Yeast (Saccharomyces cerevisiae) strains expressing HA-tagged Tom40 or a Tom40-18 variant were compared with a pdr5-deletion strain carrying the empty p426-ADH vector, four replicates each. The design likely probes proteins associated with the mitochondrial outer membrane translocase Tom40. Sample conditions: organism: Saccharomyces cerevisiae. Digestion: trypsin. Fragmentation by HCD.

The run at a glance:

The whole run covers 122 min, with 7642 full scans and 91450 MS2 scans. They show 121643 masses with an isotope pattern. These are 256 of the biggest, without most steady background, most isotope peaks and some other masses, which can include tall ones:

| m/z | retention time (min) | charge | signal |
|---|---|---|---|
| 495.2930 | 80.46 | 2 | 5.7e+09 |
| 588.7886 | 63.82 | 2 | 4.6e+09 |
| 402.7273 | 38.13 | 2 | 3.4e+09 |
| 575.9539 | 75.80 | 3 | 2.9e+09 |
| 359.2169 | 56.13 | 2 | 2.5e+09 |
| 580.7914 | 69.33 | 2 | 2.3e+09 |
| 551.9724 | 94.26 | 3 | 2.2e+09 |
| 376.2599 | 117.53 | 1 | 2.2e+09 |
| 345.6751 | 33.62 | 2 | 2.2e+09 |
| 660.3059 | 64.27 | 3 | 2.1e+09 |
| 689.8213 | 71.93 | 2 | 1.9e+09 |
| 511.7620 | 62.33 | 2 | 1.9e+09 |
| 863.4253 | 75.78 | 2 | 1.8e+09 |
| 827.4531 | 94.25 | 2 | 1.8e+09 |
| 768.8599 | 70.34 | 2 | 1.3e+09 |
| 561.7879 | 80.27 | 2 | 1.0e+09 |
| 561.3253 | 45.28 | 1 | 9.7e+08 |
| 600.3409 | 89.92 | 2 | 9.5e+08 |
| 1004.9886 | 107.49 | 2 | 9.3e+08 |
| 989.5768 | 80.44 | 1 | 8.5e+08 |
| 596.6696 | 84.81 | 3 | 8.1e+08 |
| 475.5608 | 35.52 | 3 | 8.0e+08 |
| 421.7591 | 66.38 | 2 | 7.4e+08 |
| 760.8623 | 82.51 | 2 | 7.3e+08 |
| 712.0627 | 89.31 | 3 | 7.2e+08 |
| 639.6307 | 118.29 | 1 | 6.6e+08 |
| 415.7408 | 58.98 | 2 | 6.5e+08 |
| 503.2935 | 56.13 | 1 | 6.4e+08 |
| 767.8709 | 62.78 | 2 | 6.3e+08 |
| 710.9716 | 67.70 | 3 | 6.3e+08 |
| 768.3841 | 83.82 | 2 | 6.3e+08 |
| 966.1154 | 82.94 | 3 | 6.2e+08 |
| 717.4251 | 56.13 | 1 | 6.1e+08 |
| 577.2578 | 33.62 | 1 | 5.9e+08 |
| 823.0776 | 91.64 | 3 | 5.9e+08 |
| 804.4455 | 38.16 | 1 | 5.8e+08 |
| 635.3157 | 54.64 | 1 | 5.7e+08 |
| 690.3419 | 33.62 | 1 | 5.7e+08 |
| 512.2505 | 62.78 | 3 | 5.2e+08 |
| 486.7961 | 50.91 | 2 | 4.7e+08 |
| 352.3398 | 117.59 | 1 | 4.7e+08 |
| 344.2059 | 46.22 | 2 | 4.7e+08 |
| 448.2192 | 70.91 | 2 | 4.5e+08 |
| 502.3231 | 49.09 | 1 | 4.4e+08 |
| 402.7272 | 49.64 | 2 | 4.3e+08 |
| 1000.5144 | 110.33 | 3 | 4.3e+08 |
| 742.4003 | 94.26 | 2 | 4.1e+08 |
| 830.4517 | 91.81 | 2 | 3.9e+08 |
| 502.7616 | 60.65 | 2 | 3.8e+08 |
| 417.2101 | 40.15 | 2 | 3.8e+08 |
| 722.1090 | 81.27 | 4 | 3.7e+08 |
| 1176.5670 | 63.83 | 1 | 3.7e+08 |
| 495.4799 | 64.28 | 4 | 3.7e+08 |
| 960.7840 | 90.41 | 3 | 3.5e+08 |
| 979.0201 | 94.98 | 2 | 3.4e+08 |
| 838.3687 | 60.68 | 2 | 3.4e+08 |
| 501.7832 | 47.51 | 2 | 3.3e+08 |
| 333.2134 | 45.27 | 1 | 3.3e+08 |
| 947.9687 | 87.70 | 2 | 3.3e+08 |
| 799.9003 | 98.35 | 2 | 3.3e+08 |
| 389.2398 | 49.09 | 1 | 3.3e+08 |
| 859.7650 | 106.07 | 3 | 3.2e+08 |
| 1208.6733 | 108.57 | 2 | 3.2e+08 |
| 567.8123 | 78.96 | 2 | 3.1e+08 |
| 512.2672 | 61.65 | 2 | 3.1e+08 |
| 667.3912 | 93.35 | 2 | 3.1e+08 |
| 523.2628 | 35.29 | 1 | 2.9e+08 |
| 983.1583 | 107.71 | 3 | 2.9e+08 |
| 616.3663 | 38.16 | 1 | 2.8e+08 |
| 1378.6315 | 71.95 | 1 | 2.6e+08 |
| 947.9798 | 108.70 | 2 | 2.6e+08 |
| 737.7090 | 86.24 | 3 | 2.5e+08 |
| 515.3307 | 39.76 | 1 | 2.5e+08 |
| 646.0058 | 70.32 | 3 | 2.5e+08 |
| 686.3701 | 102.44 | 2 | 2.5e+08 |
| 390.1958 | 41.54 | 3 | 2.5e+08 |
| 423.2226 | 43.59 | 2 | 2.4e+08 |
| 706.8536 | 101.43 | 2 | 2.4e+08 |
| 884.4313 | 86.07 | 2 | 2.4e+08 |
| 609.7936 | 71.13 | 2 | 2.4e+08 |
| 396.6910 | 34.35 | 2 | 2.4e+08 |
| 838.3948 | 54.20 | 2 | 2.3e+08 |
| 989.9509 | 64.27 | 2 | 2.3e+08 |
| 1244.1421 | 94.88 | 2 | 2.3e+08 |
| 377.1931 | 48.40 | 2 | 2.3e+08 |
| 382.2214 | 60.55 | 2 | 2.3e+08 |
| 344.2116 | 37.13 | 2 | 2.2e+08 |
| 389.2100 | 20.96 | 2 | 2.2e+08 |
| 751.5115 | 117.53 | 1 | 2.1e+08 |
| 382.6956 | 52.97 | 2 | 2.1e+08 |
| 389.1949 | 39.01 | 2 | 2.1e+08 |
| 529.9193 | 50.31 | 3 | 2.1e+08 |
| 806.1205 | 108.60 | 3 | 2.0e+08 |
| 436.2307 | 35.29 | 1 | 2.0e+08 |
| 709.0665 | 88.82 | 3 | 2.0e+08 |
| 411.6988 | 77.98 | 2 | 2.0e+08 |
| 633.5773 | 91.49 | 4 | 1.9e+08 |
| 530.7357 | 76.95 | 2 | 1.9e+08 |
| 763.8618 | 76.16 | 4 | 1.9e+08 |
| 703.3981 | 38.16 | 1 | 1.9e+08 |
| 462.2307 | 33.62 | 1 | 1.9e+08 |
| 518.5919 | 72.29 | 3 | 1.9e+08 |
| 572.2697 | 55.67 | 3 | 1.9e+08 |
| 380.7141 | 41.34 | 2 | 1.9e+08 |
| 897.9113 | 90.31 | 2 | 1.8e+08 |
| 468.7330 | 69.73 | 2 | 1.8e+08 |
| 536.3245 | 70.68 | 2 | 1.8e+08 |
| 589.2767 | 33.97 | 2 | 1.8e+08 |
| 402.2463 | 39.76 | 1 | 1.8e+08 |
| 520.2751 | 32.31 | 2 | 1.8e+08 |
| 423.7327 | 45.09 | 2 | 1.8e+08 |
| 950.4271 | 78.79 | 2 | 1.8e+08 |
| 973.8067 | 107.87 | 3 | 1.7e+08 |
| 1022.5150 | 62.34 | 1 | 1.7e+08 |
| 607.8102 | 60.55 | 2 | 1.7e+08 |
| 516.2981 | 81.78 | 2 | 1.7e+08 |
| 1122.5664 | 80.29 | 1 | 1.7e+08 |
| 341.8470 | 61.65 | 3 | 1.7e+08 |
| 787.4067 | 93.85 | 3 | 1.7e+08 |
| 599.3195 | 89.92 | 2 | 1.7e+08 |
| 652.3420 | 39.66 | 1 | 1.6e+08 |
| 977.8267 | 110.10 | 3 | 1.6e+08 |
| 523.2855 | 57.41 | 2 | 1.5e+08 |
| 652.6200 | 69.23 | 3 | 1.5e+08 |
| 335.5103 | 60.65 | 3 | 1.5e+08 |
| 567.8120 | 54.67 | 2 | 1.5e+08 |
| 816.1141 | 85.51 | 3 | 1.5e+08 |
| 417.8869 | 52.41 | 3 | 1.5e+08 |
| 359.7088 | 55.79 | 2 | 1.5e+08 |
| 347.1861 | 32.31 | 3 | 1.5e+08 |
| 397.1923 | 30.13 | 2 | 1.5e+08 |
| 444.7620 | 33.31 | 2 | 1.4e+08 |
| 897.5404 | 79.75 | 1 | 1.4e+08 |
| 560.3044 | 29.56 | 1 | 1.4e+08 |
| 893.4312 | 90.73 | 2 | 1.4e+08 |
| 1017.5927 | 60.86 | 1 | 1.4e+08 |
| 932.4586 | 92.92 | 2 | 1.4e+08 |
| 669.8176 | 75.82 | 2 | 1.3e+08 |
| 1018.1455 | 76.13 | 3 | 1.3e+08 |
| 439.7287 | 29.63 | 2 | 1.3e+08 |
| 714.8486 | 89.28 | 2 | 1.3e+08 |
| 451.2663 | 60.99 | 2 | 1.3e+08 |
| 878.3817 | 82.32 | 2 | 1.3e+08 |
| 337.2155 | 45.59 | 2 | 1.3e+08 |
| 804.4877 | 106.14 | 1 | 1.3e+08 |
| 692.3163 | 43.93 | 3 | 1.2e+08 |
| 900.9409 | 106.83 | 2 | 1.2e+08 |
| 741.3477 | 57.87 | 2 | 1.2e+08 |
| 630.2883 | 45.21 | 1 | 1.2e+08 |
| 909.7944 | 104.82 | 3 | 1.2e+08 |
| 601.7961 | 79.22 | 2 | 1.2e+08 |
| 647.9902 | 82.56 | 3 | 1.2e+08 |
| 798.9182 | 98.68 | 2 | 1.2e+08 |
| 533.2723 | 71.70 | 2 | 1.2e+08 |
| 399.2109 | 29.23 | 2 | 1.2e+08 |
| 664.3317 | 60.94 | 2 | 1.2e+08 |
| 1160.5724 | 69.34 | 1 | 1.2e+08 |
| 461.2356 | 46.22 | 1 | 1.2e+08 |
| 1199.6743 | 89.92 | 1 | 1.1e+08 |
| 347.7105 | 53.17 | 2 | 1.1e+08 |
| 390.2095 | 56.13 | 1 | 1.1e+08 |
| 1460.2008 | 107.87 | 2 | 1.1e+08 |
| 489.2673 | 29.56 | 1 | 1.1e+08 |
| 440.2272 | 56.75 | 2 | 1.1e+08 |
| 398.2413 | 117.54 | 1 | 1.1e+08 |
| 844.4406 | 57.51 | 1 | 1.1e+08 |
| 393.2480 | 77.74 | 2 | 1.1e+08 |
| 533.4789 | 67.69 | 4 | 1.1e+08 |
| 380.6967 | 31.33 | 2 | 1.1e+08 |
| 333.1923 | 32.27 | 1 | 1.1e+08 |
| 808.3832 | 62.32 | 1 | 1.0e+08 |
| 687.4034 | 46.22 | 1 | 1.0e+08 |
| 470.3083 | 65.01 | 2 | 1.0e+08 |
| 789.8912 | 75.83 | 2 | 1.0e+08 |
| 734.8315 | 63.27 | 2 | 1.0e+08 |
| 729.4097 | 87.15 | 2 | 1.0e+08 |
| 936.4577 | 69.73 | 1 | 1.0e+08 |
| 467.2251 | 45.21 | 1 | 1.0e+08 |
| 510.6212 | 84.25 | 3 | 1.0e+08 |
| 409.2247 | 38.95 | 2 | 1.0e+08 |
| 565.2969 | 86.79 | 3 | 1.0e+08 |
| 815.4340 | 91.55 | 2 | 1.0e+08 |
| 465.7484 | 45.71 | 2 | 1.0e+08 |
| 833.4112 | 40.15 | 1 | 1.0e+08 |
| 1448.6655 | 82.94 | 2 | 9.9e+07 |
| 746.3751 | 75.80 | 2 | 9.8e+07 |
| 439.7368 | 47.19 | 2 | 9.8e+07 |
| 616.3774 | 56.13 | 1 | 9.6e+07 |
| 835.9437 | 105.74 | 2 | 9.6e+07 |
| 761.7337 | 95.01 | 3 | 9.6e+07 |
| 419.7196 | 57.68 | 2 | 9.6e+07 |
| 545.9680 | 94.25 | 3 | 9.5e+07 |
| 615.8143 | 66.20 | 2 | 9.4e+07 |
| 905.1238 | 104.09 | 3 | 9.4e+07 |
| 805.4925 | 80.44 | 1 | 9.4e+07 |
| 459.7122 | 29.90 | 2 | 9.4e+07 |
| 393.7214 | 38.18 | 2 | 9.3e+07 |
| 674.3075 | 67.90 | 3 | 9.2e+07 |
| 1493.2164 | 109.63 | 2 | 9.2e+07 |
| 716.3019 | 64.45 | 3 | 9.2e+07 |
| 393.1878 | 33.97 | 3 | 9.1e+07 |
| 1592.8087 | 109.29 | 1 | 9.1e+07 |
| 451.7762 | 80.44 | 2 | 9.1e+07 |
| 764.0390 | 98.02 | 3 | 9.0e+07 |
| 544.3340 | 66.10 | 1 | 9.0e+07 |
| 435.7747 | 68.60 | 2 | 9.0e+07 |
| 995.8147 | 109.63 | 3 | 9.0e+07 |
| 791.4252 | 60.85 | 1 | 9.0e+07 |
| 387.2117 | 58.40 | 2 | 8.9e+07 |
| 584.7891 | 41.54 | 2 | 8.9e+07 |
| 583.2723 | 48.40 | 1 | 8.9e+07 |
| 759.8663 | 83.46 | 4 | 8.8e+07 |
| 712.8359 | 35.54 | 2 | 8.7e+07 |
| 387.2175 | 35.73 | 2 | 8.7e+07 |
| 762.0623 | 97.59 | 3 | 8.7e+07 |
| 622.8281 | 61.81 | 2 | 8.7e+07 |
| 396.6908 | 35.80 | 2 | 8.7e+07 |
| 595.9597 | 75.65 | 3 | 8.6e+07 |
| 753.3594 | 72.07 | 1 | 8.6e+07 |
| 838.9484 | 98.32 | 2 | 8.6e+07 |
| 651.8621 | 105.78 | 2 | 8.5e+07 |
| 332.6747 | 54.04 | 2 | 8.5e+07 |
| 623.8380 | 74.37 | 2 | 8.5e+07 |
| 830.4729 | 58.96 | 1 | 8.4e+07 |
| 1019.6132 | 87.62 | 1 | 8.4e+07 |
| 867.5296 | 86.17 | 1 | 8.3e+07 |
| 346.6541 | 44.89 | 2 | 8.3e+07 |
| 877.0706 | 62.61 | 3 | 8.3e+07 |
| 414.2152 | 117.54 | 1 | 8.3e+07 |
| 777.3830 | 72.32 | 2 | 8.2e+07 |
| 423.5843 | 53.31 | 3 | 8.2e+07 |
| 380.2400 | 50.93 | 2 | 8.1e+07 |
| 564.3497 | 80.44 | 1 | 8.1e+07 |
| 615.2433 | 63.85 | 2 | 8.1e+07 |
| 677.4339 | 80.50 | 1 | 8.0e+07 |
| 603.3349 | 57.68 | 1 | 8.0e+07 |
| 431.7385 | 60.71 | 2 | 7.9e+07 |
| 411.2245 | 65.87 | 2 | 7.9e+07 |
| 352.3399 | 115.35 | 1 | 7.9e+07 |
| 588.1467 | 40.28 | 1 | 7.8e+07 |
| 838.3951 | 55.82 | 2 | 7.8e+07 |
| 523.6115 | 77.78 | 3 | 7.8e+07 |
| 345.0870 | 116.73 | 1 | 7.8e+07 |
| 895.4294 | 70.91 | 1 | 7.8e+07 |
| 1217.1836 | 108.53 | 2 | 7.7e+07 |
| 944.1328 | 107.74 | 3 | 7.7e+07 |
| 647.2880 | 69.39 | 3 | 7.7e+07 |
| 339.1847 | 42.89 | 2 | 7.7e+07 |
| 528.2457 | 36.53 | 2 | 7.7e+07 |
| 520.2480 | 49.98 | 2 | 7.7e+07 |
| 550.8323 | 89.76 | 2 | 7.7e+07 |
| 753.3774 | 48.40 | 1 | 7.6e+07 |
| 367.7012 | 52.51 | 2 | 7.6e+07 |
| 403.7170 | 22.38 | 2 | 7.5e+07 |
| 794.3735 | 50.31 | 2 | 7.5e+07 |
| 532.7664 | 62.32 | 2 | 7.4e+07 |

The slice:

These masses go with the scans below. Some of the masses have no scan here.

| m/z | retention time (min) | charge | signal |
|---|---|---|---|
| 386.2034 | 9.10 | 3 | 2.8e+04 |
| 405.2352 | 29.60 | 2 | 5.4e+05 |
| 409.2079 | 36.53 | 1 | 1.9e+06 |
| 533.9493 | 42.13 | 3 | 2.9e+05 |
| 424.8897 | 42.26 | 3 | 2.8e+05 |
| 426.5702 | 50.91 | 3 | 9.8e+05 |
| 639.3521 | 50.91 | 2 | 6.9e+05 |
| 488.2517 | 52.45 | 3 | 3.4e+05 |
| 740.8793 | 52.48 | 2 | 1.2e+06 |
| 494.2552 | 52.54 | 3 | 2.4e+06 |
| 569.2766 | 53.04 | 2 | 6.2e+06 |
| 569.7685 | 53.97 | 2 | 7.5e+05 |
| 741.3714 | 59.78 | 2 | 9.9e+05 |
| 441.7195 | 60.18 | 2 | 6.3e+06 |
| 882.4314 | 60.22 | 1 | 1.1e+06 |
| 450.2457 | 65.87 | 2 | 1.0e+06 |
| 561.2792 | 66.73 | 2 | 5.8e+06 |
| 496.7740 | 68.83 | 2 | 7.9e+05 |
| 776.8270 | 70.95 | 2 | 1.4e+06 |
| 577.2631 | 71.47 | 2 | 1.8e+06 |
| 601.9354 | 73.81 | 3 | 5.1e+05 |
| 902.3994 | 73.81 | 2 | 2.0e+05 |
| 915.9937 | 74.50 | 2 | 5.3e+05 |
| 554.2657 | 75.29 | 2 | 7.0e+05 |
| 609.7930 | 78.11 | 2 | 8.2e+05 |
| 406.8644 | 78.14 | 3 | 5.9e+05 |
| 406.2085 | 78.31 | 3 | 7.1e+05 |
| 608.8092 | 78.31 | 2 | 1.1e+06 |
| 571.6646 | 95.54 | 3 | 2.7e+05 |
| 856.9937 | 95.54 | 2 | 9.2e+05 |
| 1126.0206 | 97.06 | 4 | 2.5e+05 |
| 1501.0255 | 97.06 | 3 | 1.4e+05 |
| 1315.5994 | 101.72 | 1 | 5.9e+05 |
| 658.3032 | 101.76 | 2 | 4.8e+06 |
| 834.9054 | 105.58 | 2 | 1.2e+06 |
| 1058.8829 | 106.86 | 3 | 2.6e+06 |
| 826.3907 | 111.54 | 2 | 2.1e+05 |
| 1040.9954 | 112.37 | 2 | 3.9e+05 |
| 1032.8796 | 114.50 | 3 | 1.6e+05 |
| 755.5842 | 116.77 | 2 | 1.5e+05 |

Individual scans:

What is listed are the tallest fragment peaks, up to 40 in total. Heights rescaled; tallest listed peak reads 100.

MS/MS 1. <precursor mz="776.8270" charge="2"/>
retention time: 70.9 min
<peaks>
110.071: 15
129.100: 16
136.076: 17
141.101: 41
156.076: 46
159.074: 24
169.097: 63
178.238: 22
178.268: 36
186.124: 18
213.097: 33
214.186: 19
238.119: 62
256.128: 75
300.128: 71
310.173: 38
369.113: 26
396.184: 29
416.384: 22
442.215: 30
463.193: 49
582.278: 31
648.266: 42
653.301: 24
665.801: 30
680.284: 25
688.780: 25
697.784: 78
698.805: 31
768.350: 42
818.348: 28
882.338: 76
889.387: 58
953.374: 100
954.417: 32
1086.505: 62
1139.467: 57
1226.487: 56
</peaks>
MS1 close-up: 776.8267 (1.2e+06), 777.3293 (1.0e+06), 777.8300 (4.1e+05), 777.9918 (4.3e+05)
Peptide: GTPASWASM[Oxidation]NAYSGH
Certainty: 0.99
Peak assignments:
immonium H: 110.071
immonium Y: 136.076
PA-CO internal: 141.101
y(1): 156.076
b(2): 159.074
PA internal: 169.097
y(2): 213.097
b(3)-H2O: 238.119
b(3): 256.128
y(3): 300.128
b(5)-H2O: 396.184
y(4): 463.193
y(6): 648.266
b(7)-H2O: 653.301
y(13)-H2O^2: 688.780
y(13)^2: 697.784
y(8): 882.338
y(9): 953.374
y(10): 1139.467
y(11): 1226.487

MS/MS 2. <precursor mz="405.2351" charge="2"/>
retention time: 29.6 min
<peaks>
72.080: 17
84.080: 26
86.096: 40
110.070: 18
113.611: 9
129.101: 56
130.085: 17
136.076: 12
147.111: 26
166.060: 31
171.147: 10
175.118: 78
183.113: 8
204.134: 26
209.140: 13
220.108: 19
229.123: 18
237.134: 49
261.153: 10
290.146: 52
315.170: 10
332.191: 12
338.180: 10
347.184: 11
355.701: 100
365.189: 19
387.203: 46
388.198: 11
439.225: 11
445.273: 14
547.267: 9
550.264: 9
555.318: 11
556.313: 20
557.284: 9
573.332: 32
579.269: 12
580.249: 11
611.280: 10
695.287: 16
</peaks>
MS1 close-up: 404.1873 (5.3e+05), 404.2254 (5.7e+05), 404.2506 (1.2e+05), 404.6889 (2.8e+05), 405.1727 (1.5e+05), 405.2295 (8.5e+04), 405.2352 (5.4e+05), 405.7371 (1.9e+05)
Peptide: VHQLQGK
Certainty: 0.99
Peak assignments:
immonium V: 72.080
immonium K-NH3: 84.080
immonium L/I: 86.096
immonium H: 110.070
y(1)-H2O: 129.101
y(1)-NH3: 130.085
y(1): 147.111
y(2): 204.134
a(2): 209.140
b(2): 237.134
y(3)-NH3: 315.170
y(3): 332.191
b(3)-H2O: 347.184
y(6)^2: 355.701
b(3): 365.189
y(4): 445.273
y(5)-NH3: 556.313
y(5): 573.332

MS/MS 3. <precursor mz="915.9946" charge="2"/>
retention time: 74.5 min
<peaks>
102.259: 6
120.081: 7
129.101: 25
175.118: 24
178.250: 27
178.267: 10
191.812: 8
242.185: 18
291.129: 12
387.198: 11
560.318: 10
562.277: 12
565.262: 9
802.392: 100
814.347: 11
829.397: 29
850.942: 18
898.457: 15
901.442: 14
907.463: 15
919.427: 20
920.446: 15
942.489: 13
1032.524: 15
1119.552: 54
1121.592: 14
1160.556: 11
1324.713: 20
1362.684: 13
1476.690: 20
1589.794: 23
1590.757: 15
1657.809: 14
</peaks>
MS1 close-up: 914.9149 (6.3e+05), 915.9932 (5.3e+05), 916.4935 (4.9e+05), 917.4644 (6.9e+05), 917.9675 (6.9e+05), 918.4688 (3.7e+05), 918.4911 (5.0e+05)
Peptide: LKLDEISLTEEEKQR
Certainty: 0.90
Peak assignments:
y(1): 175.118
b(2): 242.185
y(4): 560.318
y(14)-NH3^2: 850.942
y(7)-H2O: 901.442
p-NH3^2: 907.463
y(7): 919.427
y(8): 1032.524
y(9): 1119.552
y(12): 1476.690
y(13): 1589.794

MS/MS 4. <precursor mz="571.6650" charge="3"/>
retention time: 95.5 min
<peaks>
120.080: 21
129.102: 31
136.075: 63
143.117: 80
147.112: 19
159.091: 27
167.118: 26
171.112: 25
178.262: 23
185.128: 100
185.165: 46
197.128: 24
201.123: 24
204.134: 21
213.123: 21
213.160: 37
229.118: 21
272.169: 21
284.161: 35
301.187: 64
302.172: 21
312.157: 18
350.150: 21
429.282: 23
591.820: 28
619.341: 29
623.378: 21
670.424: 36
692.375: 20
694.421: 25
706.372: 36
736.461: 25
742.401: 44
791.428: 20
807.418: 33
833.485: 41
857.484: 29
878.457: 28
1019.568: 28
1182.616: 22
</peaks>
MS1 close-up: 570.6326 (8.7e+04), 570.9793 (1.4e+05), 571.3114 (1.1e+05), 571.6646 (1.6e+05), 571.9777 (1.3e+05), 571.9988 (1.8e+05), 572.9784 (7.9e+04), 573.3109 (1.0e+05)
Peptide: LVVDPVLVATSGSSLAGK
Certainty: 0.99
Peak assignments:
y(1)-H2O: 129.102
y(1): 147.112
a(2): 185.165
y(2): 204.134
b(2): 213.160
VDP internal: 312.157
y(7): 619.341
b(6): 623.378
y(15)-H2O^2: 692.375
y(8): 706.372
b(7): 736.461
y(16)-NH3^2: 742.401
y(9): 807.418
y(10): 878.457

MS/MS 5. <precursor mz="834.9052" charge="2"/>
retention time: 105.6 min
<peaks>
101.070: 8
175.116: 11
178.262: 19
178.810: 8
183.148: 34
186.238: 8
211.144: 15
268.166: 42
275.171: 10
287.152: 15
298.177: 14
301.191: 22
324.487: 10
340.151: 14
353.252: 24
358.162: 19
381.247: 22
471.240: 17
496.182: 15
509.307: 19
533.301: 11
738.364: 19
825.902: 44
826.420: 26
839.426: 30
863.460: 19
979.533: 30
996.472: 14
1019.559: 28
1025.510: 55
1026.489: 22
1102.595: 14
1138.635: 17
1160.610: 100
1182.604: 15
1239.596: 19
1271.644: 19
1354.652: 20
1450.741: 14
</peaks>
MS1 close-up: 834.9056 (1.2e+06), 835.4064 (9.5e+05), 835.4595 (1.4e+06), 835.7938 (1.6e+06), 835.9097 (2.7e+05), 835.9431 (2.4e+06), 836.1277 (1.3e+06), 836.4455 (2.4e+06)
Peptide: QWDTLWTSSEFIR
Certainty: 0.90
Peak assignments:
a(1): 101.070
y(1): 175.116
a(2): 287.152
y(6): 738.364
p-H2O^2: 825.902
y(7): 839.426
y(8): 1025.510
y(11): 1354.652

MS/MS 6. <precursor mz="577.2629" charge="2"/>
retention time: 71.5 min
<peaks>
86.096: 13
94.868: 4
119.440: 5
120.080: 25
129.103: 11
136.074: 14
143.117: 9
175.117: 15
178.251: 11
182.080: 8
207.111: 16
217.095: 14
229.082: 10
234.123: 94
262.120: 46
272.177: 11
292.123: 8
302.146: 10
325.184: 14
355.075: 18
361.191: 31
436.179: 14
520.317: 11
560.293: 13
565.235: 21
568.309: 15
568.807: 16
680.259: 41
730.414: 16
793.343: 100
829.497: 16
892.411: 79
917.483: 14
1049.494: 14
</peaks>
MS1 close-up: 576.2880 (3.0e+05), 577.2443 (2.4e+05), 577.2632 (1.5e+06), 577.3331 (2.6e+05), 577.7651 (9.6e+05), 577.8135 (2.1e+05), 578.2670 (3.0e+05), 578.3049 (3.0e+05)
Peptide: NFVIDEC[+71.0371]DK
Certainty: 0.90
Peak assignments:
immonium L/I: 86.096
immonium F: 120.080
y(1)-H2O: 129.103
a(2): 234.123
b(2): 262.120
b(3): 361.191
y(4): 565.235
y(5): 680.259
y(6): 793.343
y(7): 892.411

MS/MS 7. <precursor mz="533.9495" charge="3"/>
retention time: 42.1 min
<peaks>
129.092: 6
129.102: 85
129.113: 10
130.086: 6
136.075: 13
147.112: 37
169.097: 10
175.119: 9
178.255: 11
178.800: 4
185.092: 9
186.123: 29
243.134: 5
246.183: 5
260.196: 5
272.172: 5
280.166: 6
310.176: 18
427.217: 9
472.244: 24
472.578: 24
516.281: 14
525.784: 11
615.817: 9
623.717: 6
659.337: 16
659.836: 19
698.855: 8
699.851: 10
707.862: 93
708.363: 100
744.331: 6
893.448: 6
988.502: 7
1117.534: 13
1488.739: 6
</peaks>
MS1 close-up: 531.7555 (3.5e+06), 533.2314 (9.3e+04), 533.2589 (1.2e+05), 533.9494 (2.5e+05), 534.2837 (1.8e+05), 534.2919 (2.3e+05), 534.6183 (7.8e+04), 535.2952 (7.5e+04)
Peptide: GKPSLENEKENQVK
Certainty: 0.99
Peak assignments:
y(1)-H2O: 129.102
y(1)-NH3: 130.086
y(1): 147.112
b(2)-NH3: 169.097
PS internal: 185.092
b(2): 186.123
LE internal: 243.134
y(2): 246.183
PSLE internal: 427.217
y(12)^3: 472.244
y(12)^3 M+1: 472.578
y(10)^2: 615.817
y(11)^2: 659.337
y(11)^2 M+1: 659.836
y(12)-H2O^2: 698.855
y(12)^2: 707.862
b(7)-H2O: 708.363
y(8): 988.502
y(9): 1117.534

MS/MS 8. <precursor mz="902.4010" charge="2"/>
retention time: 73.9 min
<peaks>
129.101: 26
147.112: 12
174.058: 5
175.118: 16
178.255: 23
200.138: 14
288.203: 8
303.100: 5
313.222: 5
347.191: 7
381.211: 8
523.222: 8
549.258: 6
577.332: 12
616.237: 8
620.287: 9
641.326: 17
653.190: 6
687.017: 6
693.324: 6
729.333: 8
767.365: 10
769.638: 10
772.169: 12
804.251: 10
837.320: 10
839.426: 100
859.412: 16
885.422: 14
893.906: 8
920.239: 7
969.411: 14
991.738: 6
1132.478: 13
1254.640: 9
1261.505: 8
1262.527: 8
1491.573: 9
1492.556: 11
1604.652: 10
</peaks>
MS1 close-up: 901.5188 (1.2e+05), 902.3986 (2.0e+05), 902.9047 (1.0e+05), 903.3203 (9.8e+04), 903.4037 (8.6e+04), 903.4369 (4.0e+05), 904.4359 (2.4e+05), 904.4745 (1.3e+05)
Peptide: AKLDDEYSDFASDAEK
Certainty: 0.99
Peak assignments:
y(1)-H2O: 129.101
y(1): 147.112
b(2): 200.138
b(3): 313.222
y(3): 347.191
y(5): 549.258
y(6): 620.287
y(7): 767.365
y(9): 969.411
y(10): 1132.478
y(11): 1261.505
y(13): 1491.573
y(14): 1604.652

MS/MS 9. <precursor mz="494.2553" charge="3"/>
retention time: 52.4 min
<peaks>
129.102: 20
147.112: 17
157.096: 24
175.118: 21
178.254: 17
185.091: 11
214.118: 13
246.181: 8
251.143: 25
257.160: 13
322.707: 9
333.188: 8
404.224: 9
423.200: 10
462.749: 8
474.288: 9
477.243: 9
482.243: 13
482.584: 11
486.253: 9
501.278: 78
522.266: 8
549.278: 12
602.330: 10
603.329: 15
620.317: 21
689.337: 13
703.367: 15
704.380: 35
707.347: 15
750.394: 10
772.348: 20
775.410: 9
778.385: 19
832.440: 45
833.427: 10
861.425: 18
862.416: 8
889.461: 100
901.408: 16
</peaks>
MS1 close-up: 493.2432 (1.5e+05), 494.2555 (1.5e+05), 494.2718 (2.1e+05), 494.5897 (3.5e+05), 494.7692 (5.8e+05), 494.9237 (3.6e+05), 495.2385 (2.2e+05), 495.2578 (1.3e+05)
Peptide: RGFSTASATTPTAGR
Certainty: 0.99
Peak assignments:
y(1): 175.118
y(5)^2: 251.143
y(4): 404.224
y(5): 501.278
b(5): 549.278
y(6): 602.330
b(6): 620.317
b(7)-H2O: 689.337
y(7): 703.367
b(7): 707.347
a(8): 750.394
b(8): 778.385
b(9)-H2O: 861.425
b(9)-NH3: 862.416

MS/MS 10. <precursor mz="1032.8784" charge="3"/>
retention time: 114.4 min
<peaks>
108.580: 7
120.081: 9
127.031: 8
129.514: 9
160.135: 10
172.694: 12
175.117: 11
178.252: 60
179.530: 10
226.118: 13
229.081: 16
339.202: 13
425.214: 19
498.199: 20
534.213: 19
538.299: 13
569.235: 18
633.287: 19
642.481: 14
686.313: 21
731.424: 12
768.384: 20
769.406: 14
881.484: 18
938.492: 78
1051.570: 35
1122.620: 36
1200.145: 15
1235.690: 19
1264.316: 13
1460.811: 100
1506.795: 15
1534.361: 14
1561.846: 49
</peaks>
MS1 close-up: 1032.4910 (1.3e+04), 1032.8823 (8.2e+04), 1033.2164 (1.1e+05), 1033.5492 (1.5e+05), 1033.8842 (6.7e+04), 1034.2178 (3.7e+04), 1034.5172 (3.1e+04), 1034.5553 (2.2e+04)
Peptide: [Acetyl]-GEFTGVAVASFLQSVTPQLALGLETLYSR
Certainty: 0.55
Peak assignments:
immonium F: 120.081
y(1): 175.117
PQ internal: 226.118
b(2): 229.081
PQL internal: 339.202
y(3): 425.214
b(5): 534.213
y(4): 538.299
b(6): 633.287
b(7)-H2O: 686.313
y(6): 768.384
y(7): 881.484
y(8): 938.492
y(9): 1051.570
y(10): 1122.620
y(11): 1235.690
y(13): 1460.811
y(14): 1561.846

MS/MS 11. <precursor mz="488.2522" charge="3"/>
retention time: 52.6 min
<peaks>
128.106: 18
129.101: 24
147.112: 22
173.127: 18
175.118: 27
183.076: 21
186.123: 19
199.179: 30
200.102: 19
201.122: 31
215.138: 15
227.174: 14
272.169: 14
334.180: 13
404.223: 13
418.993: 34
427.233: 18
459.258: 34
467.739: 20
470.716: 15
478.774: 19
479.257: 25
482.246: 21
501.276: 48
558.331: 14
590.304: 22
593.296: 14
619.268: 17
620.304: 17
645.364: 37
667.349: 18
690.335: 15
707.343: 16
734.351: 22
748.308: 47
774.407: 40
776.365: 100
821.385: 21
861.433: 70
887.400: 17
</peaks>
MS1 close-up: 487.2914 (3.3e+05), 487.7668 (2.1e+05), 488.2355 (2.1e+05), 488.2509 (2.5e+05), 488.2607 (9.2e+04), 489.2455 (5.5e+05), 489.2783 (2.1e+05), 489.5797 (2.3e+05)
Peptide: RGFSTASAT[Dehydrated]TPTAGR
Certainty: 0.15
Alternative assignments: RGFSTASATT[Dehydrated]PTAGR, probability 0.15
Positional isomers that this scan does not fully resolve.
Peak assignments (best match):
y(1): 175.118
y(7)-H2O^2: 334.180
y(4): 404.223
p-H2O^3: 482.246
y(5): 501.276
y(7)-H2O: 667.349
b(7): 707.343

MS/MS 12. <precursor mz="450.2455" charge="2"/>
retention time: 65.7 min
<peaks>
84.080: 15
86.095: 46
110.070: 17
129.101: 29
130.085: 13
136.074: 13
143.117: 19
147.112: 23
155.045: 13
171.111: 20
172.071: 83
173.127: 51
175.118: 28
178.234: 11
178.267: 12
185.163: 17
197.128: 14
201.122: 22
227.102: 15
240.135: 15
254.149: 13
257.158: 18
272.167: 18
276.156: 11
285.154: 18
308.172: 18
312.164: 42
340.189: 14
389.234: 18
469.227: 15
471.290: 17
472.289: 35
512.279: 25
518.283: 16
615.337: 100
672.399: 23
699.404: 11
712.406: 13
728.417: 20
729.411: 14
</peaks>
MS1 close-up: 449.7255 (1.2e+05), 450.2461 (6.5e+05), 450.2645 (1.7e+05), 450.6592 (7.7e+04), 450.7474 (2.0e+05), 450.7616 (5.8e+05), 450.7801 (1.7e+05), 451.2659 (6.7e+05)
Peptide: GNLPELEK
Certainty: 0.99
Peak assignments:
immonium K-NH3: 84.080
immonium L/I: 86.095
y(1)-H2O: 129.101
y(1)-NH3: 130.085
y(1): 147.112
b(2)-NH3: 155.045
b(2): 172.071
PE internal: 227.102
a(3): 257.158
y(2): 276.156
b(3): 285.154
y(5)^2: 308.172
y(3): 389.234
PELE internal: 469.227
y(4): 518.283
y(5): 615.337
y(6): 728.417

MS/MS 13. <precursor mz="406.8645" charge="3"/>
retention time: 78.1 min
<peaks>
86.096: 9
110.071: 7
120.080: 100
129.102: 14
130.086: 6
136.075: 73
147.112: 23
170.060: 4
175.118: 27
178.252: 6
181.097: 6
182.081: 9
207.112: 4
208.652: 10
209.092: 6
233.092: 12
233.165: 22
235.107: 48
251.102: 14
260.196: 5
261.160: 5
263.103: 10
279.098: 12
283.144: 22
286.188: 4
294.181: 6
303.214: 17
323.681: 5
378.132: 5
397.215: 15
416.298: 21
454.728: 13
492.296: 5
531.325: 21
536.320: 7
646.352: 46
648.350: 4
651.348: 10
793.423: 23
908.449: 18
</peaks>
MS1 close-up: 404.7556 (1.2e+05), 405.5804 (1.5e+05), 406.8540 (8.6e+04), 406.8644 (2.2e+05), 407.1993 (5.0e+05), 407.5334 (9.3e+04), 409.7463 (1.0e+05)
Peptide: FYDFDDIKR
Certainty: 0.99
Peak assignments:
immonium L/I: 86.096
immonium F: 120.080
immonium Y: 136.075
y(1): 175.118
y(3)^2: 208.652
DF-CO internal: 235.107
YD-CO internal: 251.102
DF internal: 263.103
YD internal: 279.098
a(2): 283.144
y(2)-NH3: 286.188
y(2): 303.214
y(5)^2: 323.681
DFD internal: 378.132
y(6)^2: 397.215
y(3): 416.298
y(7)^2: 454.728
y(4): 531.325
y(5): 646.352
y(6): 793.423
y(7): 908.449

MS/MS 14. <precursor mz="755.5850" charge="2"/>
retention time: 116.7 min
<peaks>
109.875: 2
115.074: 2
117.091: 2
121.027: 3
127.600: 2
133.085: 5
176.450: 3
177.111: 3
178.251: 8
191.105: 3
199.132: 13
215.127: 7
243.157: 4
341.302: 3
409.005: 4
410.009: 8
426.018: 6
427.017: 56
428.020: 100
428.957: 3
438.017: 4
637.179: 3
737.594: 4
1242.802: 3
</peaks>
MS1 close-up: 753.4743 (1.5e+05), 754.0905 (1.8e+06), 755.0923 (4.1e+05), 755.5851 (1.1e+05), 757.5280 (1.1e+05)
Peptide: unidentified

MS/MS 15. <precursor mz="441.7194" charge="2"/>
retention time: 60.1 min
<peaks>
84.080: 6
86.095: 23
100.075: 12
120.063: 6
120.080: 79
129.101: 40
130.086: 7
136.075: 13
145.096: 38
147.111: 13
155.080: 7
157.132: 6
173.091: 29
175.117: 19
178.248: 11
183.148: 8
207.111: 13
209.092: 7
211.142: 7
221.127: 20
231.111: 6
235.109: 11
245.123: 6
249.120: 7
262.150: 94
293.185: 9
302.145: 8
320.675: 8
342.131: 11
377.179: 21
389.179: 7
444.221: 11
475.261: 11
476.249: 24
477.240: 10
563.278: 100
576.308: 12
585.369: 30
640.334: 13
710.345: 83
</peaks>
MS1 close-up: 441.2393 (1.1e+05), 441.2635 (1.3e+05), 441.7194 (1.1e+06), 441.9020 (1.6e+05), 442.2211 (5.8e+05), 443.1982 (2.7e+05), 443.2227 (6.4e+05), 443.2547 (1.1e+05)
Peptide: ATFSVDSR
Certainty: 0.99
Peak assignments:
immonium F: 120.080
a(2): 145.096
b(2)-H2O: 155.080
b(2): 173.091
y(1): 175.117
FS-CO internal: 207.111
FS internal: 235.109
y(2)-NH3: 245.123
y(2): 262.150
b(3)-H2O: 302.145
y(3): 377.179
b(4)-H2O: 389.179
y(4): 476.249
y(5): 563.278
y(6): 710.345

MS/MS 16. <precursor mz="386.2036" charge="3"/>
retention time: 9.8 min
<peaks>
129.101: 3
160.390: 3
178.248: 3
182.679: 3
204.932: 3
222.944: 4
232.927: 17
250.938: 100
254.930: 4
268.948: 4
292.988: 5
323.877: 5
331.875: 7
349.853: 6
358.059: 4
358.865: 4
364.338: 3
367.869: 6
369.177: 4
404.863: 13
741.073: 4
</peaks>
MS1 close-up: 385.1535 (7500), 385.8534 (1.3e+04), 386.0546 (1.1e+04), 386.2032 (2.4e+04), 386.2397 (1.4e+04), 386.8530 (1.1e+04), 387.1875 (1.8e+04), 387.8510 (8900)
Peptide: KKYC[+71.0371]LTC[+71.0371]R
Certainty: 0.90
Peak assignments:
b(2)^2: 129.101
y(5)^2: 369.177

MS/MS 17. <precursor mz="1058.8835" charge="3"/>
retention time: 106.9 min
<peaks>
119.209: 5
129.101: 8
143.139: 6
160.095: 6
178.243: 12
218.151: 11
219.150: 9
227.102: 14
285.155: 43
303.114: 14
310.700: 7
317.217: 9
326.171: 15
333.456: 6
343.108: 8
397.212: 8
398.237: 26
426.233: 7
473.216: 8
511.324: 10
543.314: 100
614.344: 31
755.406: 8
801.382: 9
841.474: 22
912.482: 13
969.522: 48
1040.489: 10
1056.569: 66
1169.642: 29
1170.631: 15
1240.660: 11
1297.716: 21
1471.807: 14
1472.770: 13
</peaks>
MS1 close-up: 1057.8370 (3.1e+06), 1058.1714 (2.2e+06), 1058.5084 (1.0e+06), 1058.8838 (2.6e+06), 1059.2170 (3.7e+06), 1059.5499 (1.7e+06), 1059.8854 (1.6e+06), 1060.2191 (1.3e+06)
Peptide: GVQLLSSYVTDELGIQC[+71.0371]GALSGANLAPEVAK
Certainty: 0.90
Peak assignments:
a(2): 129.101
y(2): 218.151
PE internal: 227.102
b(3): 285.155
QC[+71.0371] internal: 303.114
y(3): 317.217
PEV internal: 326.171
b(4): 398.237
GIQC[+71.0371] internal: 473.216
b(5): 511.324
y(5): 543.314
y(6): 614.344
y(8): 841.474
y(10): 969.522
y(11): 1056.569
y(12): 1169.642
y(14): 1297.716

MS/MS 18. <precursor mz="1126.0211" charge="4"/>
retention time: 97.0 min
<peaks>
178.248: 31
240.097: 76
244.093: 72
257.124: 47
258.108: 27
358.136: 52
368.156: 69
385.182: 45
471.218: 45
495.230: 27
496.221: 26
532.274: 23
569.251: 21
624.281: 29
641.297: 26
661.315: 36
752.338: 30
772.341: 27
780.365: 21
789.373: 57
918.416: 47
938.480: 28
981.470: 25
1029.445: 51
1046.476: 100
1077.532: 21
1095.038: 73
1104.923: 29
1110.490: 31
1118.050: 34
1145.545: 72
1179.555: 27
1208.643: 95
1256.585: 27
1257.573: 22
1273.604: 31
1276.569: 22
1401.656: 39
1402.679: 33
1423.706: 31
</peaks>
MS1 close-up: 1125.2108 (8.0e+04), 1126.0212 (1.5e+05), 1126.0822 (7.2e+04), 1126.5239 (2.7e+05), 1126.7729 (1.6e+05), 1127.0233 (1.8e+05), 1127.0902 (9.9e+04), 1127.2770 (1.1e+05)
Peptide: NENLFLSDLSHFSADQEQQQQQQQQQQQVQEQEQEQK
Certainty: 0.90
Peak assignments:
QE-H2O internal: 240.097
b(2): 244.093
QQ internal: 257.124
QE internal: 258.108
b(3): 358.136
QQQ internal: 385.182
b(4): 471.218
y(4): 532.274
y(5): 661.315
y(6)-NH3: 772.341
y(6): 789.373
y(7): 918.416
y(8)-NH3: 1029.445
y(8): 1046.476
y(9): 1145.545
y(10)-NH3: 1256.585
y(31)^3: 1257.573
y(10): 1273.604
y(11): 1401.656

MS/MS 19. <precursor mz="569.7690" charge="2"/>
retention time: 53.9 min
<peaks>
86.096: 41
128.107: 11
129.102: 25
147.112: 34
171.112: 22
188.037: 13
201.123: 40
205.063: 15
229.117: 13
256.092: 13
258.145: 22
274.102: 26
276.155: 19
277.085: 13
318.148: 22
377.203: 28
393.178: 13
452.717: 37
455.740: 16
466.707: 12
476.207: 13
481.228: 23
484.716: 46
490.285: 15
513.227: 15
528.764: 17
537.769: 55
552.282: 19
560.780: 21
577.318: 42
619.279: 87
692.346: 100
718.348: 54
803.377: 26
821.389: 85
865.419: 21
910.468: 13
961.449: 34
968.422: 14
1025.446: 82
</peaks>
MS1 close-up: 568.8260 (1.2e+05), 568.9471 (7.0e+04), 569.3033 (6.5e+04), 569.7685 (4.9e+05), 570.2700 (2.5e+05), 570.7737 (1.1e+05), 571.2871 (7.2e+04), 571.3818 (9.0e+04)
Peptide: LGM[Oxidation]EN[Deamidated]SLTEK
Certainty: 0.99
Peak assignments:
immonium L/I: 86.096
y(1)-H2O: 129.102
y(1): 147.112
b(2): 171.112
SL internal: 201.123
GM[Oxidation] internal: 205.063
y(2)-H2O: 258.145
y(2): 276.155
M[Oxidation]E internal: 277.085
b(3): 318.148
y(3): 377.203
y(8)-CH4SO^2: 452.717
y(8)-NH3^2: 476.207
y(9)-CH4SO^2: 481.228
y(8)^2: 484.716
y(4): 490.285
y(9)^2: 513.227
p-CH4SO^2: 537.769
y(5): 577.318
y(6): 692.346
y(7)-H2O: 803.377
y(7): 821.389
y(9)-CH4SO: 961.449
y(8): 968.422
y(9): 1025.446

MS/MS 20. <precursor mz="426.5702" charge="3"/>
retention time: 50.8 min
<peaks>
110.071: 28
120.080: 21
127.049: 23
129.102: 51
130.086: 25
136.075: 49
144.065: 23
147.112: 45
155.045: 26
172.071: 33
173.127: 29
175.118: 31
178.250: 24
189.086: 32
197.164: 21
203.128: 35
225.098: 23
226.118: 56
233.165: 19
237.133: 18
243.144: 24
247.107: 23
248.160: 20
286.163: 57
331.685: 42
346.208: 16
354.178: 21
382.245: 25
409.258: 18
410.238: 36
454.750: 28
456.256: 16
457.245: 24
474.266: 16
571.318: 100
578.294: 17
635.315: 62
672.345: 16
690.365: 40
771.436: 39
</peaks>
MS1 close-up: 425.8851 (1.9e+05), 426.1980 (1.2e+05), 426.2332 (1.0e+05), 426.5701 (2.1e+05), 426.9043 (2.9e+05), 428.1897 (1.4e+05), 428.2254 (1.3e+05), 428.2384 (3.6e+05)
Peptide: GNVVHSLPQQAK
Certainty: 0.99
Peak assignments:
immonium H: 110.071
y(1)-H2O: 129.102
y(1)-NH3: 130.086
y(1): 147.112
b(2)-NH3: 155.045
b(2): 172.071
HS internal: 225.098
PQ internal: 226.118
VH internal: 237.133
a(3): 243.144
y(5)^2: 286.163
y(3): 346.208
PQQ internal: 354.178
y(8)^2: 454.750
y(4)-H2O: 456.256
y(4)-NH3: 457.245
y(4): 474.266
y(5): 571.318
y(7): 771.436

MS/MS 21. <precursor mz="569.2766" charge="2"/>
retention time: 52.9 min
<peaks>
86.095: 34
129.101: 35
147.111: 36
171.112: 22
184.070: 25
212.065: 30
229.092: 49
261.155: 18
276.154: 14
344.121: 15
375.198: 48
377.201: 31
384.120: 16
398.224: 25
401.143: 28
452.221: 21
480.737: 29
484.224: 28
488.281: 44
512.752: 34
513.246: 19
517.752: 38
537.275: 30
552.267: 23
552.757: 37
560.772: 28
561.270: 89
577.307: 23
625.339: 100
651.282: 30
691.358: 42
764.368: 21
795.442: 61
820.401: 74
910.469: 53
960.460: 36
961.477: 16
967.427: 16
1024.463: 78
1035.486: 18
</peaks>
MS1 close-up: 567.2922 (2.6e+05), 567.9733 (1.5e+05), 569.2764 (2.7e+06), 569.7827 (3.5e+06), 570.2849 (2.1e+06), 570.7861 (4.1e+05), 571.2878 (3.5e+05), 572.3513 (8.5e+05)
Relative to scan 19, this peptide measures about 0.98 Da lighter. Shared peaks include scan 19's b(2), y(1), y(2) and y(3). Moved by the same mass, divided by the ion's charge: scan 19's y(6) to 691.358, y(7) to 820.401, y(8) to 967.427, y(8)^2 to 484.224, y(9) to 1024.463.
Peptide: LGM[Oxidation]ENSLTEK
Certainty: 0.99
Peak assignments:
immonium L/I: 86.095
y(1)-H2O: 129.101
y(1): 147.111
b(2): 171.112
y(2): 276.154
y(3): 377.201
y(8)-CH4SO^2: 452.221
y(8)^2: 484.224
p-CH4SO^2: 537.275
y(6): 691.358
y(7): 820.401
y(9)-CH4SO: 960.460
y(8): 967.427
y(9): 1024.463

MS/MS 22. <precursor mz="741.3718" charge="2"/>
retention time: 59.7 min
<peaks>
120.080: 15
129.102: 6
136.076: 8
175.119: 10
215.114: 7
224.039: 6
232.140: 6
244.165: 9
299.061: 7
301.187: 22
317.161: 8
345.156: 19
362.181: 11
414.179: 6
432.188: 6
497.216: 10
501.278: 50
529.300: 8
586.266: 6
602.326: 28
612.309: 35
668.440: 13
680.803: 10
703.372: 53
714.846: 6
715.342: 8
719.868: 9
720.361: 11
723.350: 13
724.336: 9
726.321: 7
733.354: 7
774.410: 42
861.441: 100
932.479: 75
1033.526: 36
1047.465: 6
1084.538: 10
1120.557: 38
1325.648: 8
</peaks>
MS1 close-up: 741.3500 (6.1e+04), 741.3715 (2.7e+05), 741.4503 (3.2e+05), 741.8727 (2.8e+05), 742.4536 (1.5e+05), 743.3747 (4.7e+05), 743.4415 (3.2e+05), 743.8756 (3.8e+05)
Peptide: RGFSTASATTPTAGR as its M+1 isotope
Certainty: 0.90
Peak assignments:
immonium F: 120.080
y(1): 175.119
y(2)-NH3: 215.114
y(2): 232.140
y(5): 501.278
y(6): 602.326
y(7): 703.372
y(8): 774.410
y(9): 861.441
y(10): 932.479
y(11): 1033.526
y(12): 1120.557

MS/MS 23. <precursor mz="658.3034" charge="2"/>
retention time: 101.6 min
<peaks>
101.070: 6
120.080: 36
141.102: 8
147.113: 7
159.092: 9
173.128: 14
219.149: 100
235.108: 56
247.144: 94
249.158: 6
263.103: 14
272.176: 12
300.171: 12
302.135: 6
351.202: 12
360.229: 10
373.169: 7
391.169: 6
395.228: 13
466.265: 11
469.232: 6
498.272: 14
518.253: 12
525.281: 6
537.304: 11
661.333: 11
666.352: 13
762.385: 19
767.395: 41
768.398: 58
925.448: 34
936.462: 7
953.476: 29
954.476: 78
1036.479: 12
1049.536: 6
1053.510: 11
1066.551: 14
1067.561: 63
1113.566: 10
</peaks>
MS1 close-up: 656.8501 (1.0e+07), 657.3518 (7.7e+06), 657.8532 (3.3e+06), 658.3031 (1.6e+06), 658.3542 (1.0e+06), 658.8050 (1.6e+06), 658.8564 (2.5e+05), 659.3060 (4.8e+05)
Peptide: DFQYTYFGFK
Certainty: 0.99
Peak assignments:
immonium Q: 101.070
immonium F: 120.080
y(1): 147.113
a(2): 235.108
b(2): 263.103
y(3): 351.202
y(4): 498.272
y(8)-H2O^2: 518.253
y(5): 661.333
y(6): 762.385
y(7): 925.448
y(8)-NH3: 1036.479
y(8): 1053.510

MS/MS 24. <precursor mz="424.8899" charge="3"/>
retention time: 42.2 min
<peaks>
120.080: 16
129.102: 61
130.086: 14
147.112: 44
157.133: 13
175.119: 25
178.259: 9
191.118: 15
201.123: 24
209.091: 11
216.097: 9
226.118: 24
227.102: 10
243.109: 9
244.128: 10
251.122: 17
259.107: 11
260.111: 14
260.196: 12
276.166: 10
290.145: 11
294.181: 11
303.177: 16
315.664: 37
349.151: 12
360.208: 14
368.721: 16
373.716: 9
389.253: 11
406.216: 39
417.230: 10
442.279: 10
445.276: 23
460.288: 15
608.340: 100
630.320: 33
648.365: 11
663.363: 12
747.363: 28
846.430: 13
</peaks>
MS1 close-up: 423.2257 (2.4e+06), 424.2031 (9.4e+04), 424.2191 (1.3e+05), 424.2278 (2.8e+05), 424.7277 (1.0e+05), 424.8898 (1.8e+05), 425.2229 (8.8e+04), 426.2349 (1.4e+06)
Peptide: unassigned

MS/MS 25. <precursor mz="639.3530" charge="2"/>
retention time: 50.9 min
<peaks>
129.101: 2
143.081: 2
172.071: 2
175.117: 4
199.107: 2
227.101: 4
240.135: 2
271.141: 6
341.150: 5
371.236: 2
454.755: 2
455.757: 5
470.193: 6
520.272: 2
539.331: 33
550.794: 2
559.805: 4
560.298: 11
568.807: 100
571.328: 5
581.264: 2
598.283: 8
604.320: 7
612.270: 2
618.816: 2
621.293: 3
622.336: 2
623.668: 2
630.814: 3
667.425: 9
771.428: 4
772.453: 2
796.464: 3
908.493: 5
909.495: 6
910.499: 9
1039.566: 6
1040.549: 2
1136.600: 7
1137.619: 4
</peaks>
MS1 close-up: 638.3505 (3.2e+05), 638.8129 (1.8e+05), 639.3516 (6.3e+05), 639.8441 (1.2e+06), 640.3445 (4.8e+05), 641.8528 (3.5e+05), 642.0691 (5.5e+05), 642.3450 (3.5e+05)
Same neutral mass as scan 20, in a different charge state and at about the same time. Shared peaks include that scan's b(2), y(5), y(7) and y(8)^2.
Peptide: GNVVHSLPQQAK
Certainty: 0.90
Peak assignments:
y(1)-H2O: 129.101
b(2): 172.071
b(3): 271.141
y(8)^2: 454.755
y(5): 571.328
y(7): 771.428
y(8): 908.493
y(8) M+1: 909.495

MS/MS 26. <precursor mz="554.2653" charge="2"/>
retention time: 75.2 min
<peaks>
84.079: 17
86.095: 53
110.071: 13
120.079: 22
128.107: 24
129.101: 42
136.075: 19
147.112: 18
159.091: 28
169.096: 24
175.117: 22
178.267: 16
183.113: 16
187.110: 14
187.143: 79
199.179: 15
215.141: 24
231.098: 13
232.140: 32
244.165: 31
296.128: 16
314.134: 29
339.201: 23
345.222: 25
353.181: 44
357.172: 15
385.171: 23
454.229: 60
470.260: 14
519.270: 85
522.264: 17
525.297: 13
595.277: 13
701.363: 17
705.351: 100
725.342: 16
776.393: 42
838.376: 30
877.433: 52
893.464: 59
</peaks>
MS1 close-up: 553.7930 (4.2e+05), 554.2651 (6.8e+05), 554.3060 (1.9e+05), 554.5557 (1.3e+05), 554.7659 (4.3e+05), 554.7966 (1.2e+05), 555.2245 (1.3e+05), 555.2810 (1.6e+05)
Peptide: ETTAWC[+71.0371]IGR
Certainty: 0.90
Peak assignments:
immonium L/I: 86.095
immonium W: 159.091
y(1): 175.117
b(2): 231.098
y(2): 232.140
b(3)-H2O: 314.134
y(3): 345.222
y(5)^2: 353.181
b(4)-H2O: 385.171
y(4): 519.270
y(5): 705.351
y(6): 776.393
y(7): 877.433

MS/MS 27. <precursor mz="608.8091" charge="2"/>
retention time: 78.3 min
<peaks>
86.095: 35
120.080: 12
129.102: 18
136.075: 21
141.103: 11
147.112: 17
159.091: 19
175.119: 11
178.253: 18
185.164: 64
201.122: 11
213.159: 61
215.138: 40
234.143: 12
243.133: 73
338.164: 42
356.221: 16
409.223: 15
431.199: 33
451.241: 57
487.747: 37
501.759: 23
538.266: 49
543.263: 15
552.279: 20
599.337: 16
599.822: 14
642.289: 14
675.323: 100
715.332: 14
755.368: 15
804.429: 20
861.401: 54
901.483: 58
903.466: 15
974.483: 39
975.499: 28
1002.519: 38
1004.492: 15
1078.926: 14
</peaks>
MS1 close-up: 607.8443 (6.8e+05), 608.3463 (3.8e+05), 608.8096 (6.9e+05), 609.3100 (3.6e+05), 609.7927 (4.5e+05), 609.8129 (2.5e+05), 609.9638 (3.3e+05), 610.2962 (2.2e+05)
Peptide: LELWHEAYR
Certainty: 0.99
Peak assignments:
immonium L/I: 86.095
immonium Y: 136.075
immonium W: 159.091
y(1): 175.119
a(2): 215.138
b(2): 243.133
y(5)^2: 338.164
b(3): 356.221
y(3): 409.223
y(6)^2: 431.199
y(7)^2: 487.747
y(4): 538.266
y(8)-H2O^2: 543.263
y(5): 675.323
y(6): 861.401
y(7): 974.483

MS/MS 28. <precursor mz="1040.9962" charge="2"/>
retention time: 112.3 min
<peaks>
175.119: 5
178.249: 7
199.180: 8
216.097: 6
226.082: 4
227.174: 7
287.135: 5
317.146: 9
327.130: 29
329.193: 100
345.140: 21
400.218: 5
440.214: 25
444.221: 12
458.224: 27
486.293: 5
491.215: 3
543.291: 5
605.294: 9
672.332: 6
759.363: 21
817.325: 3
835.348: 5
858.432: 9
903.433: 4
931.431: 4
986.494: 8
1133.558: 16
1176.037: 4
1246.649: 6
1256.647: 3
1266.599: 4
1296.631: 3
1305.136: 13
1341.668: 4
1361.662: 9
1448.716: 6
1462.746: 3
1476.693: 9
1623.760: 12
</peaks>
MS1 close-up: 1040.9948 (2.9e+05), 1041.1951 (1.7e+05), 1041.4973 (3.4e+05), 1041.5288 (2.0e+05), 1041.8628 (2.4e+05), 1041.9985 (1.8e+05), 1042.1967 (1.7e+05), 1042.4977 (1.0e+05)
Peptide: [Acetyl]-SNTLFDDIFQVSEVDPGR
Certainty: 0.99
Peak assignments:
y(1): 175.119
a(2): 216.097
b(2)-H2O: 226.082
a(3): 317.146
b(3)-H2O: 327.130
y(3): 329.193
b(3): 345.140
b(4)-H2O: 440.214
y(4): 444.221
b(4): 458.224
LFDD internal: 491.215
y(5): 543.291
b(5): 605.294
y(6): 672.332
y(7): 759.363
b(7): 835.348
y(8): 858.432
y(9): 986.494
y(10): 1133.558
y(11): 1246.649
y(12): 1361.662
y(13): 1476.693
y(14): 1623.760

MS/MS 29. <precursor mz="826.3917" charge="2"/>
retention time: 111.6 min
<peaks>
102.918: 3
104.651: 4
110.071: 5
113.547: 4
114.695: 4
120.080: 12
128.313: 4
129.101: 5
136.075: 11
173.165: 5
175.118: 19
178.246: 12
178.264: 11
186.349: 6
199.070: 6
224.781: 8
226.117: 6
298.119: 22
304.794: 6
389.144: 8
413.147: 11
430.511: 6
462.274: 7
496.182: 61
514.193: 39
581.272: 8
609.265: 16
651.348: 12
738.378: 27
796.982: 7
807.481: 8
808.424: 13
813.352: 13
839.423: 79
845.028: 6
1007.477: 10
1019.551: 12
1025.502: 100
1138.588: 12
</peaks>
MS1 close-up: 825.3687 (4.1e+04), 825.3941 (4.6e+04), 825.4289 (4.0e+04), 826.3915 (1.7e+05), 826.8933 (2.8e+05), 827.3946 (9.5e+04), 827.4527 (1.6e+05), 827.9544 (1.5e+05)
Relative to scan 5, this peptide measures about 17.03 Da lighter. Shared peaks include that scan's y(1), y(6), y(7) and y(8).
Peptide: [Gln->pyro-Glu]-QWDTLWTSSEFIR
Certainty: 0.99
Peak assignments:
immonium F: 120.080
y(1): 175.118
b(2): 298.119
b(3): 413.147
b(4)-H2O: 496.182
b(4): 514.193
b(5)-H2O: 609.265
y(5): 651.348
y(6): 738.378
b(6): 813.352
y(7): 839.423
y(8)-H2O: 1007.477
y(8): 1025.502
y(9): 1138.588

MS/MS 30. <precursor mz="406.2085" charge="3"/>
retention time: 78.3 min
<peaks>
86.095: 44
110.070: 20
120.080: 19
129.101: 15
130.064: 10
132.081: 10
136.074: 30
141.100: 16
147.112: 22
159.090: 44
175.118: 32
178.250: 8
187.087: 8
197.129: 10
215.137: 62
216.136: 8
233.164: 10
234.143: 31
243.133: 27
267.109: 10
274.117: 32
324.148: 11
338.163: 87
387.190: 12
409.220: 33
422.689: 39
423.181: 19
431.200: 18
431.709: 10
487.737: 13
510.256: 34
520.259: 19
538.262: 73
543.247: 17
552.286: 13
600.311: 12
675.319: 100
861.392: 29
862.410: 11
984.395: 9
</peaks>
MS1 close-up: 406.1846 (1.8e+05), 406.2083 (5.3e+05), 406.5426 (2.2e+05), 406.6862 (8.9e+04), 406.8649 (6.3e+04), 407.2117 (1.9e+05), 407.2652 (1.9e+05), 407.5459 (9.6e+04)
The same neutral mass as scan 27, at another charge and at about the same time. Shared peaks include scan 27's y(1), y(3), y(4), y(5), y(5)^2, y(6), y(6)^2 and y(7)^2.
Peptide: LELWHEAYR
Certainty: 0.99
Peak assignments:
immonium L/I: 86.095
immonium H: 110.070
immonium Y: 136.074
immonium W: 159.090
y(1): 175.118
a(2): 215.137
b(2): 243.133
HE internal: 267.109
y(5)^2: 338.163
y(3): 409.220
y(6)-NH3^2: 422.689
y(6)^2: 431.200
y(7)^2: 487.737
y(4)-H2O: 520.259
y(4): 538.262
y(5): 675.319
y(6): 861.392

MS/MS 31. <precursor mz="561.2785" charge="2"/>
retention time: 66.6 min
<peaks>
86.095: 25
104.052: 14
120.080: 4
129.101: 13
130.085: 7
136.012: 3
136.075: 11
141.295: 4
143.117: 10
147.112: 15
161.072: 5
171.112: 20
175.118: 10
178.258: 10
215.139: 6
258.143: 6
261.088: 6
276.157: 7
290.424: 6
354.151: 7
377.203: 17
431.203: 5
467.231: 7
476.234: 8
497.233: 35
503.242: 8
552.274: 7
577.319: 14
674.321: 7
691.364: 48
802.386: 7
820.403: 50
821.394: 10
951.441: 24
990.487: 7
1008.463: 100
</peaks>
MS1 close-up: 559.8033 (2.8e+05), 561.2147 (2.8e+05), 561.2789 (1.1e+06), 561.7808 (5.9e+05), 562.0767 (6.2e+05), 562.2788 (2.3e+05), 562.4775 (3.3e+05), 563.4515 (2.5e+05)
Compared with scan 21, this peptide measures about 16.00 Da lighter. Shared peaks include that scan's b(2), y(1), y(2), y(3), y(6) and y(7). Shifted by that mass, divided by the ion's charge: scan 21's y(8) to 951.441, y(8)^2 to 476.234, y(9) to 1008.463.
Peptide: LGMENSLTEK
Certainty: 0.99
Peak assignments:
immonium L/I: 86.095
immonium M: 104.052
y(1)-H2O: 129.101
y(1)-NH3: 130.085
a(2): 143.117
y(1): 147.112
b(2): 171.112
LT internal: 215.139
y(2)-H2O: 258.143
ME internal: 261.088
y(2): 276.157
y(3): 377.203
b(4): 431.203
y(8)^2: 476.234
p-H2O^2: 552.274
y(5): 577.319
y(6): 691.364
y(7)-H2O: 802.386
y(7): 820.403
y(8): 951.441
y(9): 1008.463

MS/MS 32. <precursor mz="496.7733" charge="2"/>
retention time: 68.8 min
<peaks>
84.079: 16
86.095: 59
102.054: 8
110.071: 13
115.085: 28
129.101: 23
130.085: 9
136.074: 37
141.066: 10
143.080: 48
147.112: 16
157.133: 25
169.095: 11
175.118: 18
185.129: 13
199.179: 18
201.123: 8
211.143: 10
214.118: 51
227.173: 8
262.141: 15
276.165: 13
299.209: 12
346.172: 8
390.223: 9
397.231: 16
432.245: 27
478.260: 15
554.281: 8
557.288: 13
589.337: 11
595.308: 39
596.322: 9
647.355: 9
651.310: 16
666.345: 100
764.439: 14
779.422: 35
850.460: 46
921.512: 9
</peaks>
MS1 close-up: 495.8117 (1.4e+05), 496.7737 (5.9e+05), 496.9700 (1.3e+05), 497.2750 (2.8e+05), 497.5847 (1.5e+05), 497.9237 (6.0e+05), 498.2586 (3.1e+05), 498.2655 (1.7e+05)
Peptide: AAAIAYGLDK
Certainty: 0.65
Alternative assignments: AAALAYGLDK, probability 0.35
These differ only by I and L, which have the same mass.
Peak assignments (best match):
immonium K-NH3: 84.079
immonium L/I: 86.095
a(2): 115.085
y(1)-H2O: 129.101
y(1)-NH3: 130.085
immonium Y: 136.074
b(2): 143.080
y(1): 147.112
AI-CO internal: 157.133
AI internal: 185.129
b(3): 214.118
y(2): 262.141
y(7)^2: 390.223
y(4): 432.245
y(5): 595.308
y(6): 666.345
y(7): 779.422
y(8): 850.460
y(9): 921.512

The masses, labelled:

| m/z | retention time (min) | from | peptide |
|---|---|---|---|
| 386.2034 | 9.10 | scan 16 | KKYC[+71.0371]LTC[+71.0371]R |
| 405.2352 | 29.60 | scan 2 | VHQLQGK |
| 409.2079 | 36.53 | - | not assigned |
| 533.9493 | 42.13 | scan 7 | GKPSLENEKENQVK |
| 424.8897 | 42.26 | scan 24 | not assigned |
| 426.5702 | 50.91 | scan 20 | GNVVHSLPQQAK |
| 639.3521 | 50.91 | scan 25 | GNVVHSLPQQAK |
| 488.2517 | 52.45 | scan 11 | RGFSTASAT[Dehydrated]TPTAGR (only a guess) |
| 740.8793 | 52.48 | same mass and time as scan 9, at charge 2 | RGFSTASATTPTAGR |
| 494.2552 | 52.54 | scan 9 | RGFSTASATTPTAGR |
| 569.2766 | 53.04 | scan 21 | LGM[Oxidation]ENSLTEK |
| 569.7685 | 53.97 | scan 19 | LGM[Oxidation]EN[Deamidated]SLTEK |
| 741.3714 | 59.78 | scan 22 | RGFSTASATTPTAGR as its M+1 isotope |
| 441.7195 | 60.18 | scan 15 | ATFSVDSR |
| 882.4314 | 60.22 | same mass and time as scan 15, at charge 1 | ATFSVDSR |
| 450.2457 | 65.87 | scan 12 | GNLPELEK |
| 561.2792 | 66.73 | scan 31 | LGMENSLTEK |
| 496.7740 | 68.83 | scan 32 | AAAIAYGLDK (I or L uncertain) |
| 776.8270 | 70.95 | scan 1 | GTPASWASM[Oxidation]NAYSGH |
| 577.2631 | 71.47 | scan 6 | NFVIDEC[+71.0371]DK |
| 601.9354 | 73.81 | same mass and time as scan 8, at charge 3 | AKLDDEYSDFASDAEK |
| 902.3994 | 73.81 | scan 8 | AKLDDEYSDFASDAEK |
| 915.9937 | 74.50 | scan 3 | LKLDEISLTEEEKQR |
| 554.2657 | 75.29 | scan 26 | ETTAWC[+71.0371]IGR |
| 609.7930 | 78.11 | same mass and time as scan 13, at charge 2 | FYDFDDIKR |
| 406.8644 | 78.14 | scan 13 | FYDFDDIKR |
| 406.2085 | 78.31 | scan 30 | LELWHEAYR |
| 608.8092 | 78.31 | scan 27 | LELWHEAYR |
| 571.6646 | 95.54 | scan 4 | LVVDPVLVATSGSSLAGK |
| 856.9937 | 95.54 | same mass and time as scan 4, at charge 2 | LVVDPVLVATSGSSLAGK |
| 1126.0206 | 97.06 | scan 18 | NENLFLSDLSHFSADQEQQQQQQQQQQQVQEQEQEQK |
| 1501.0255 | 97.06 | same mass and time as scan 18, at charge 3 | NENLFLSDLSHFSADQEQQQQQQQQQQQVQEQEQEQK |
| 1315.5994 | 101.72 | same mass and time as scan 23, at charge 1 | DFQYTYFGFK |
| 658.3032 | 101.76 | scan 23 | DFQYTYFGFK |
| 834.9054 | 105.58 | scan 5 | QWDTLWTSSEFIR |
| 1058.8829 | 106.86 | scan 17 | GVQLLSSYVTDELGIQC[+71.0371]GALSGANLAPEVAK |
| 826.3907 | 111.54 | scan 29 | [Gln->pyro-Glu]-QWDTLWTSSEFIR |
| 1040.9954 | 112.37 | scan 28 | [Acetyl]-SNTLFDDIFQVSEVDPGR |
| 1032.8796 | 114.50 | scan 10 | [Acetyl]-GEFTGVAVASFLQSVTPQLALGLETLYSR (uncertain) |
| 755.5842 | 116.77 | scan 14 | not assigned |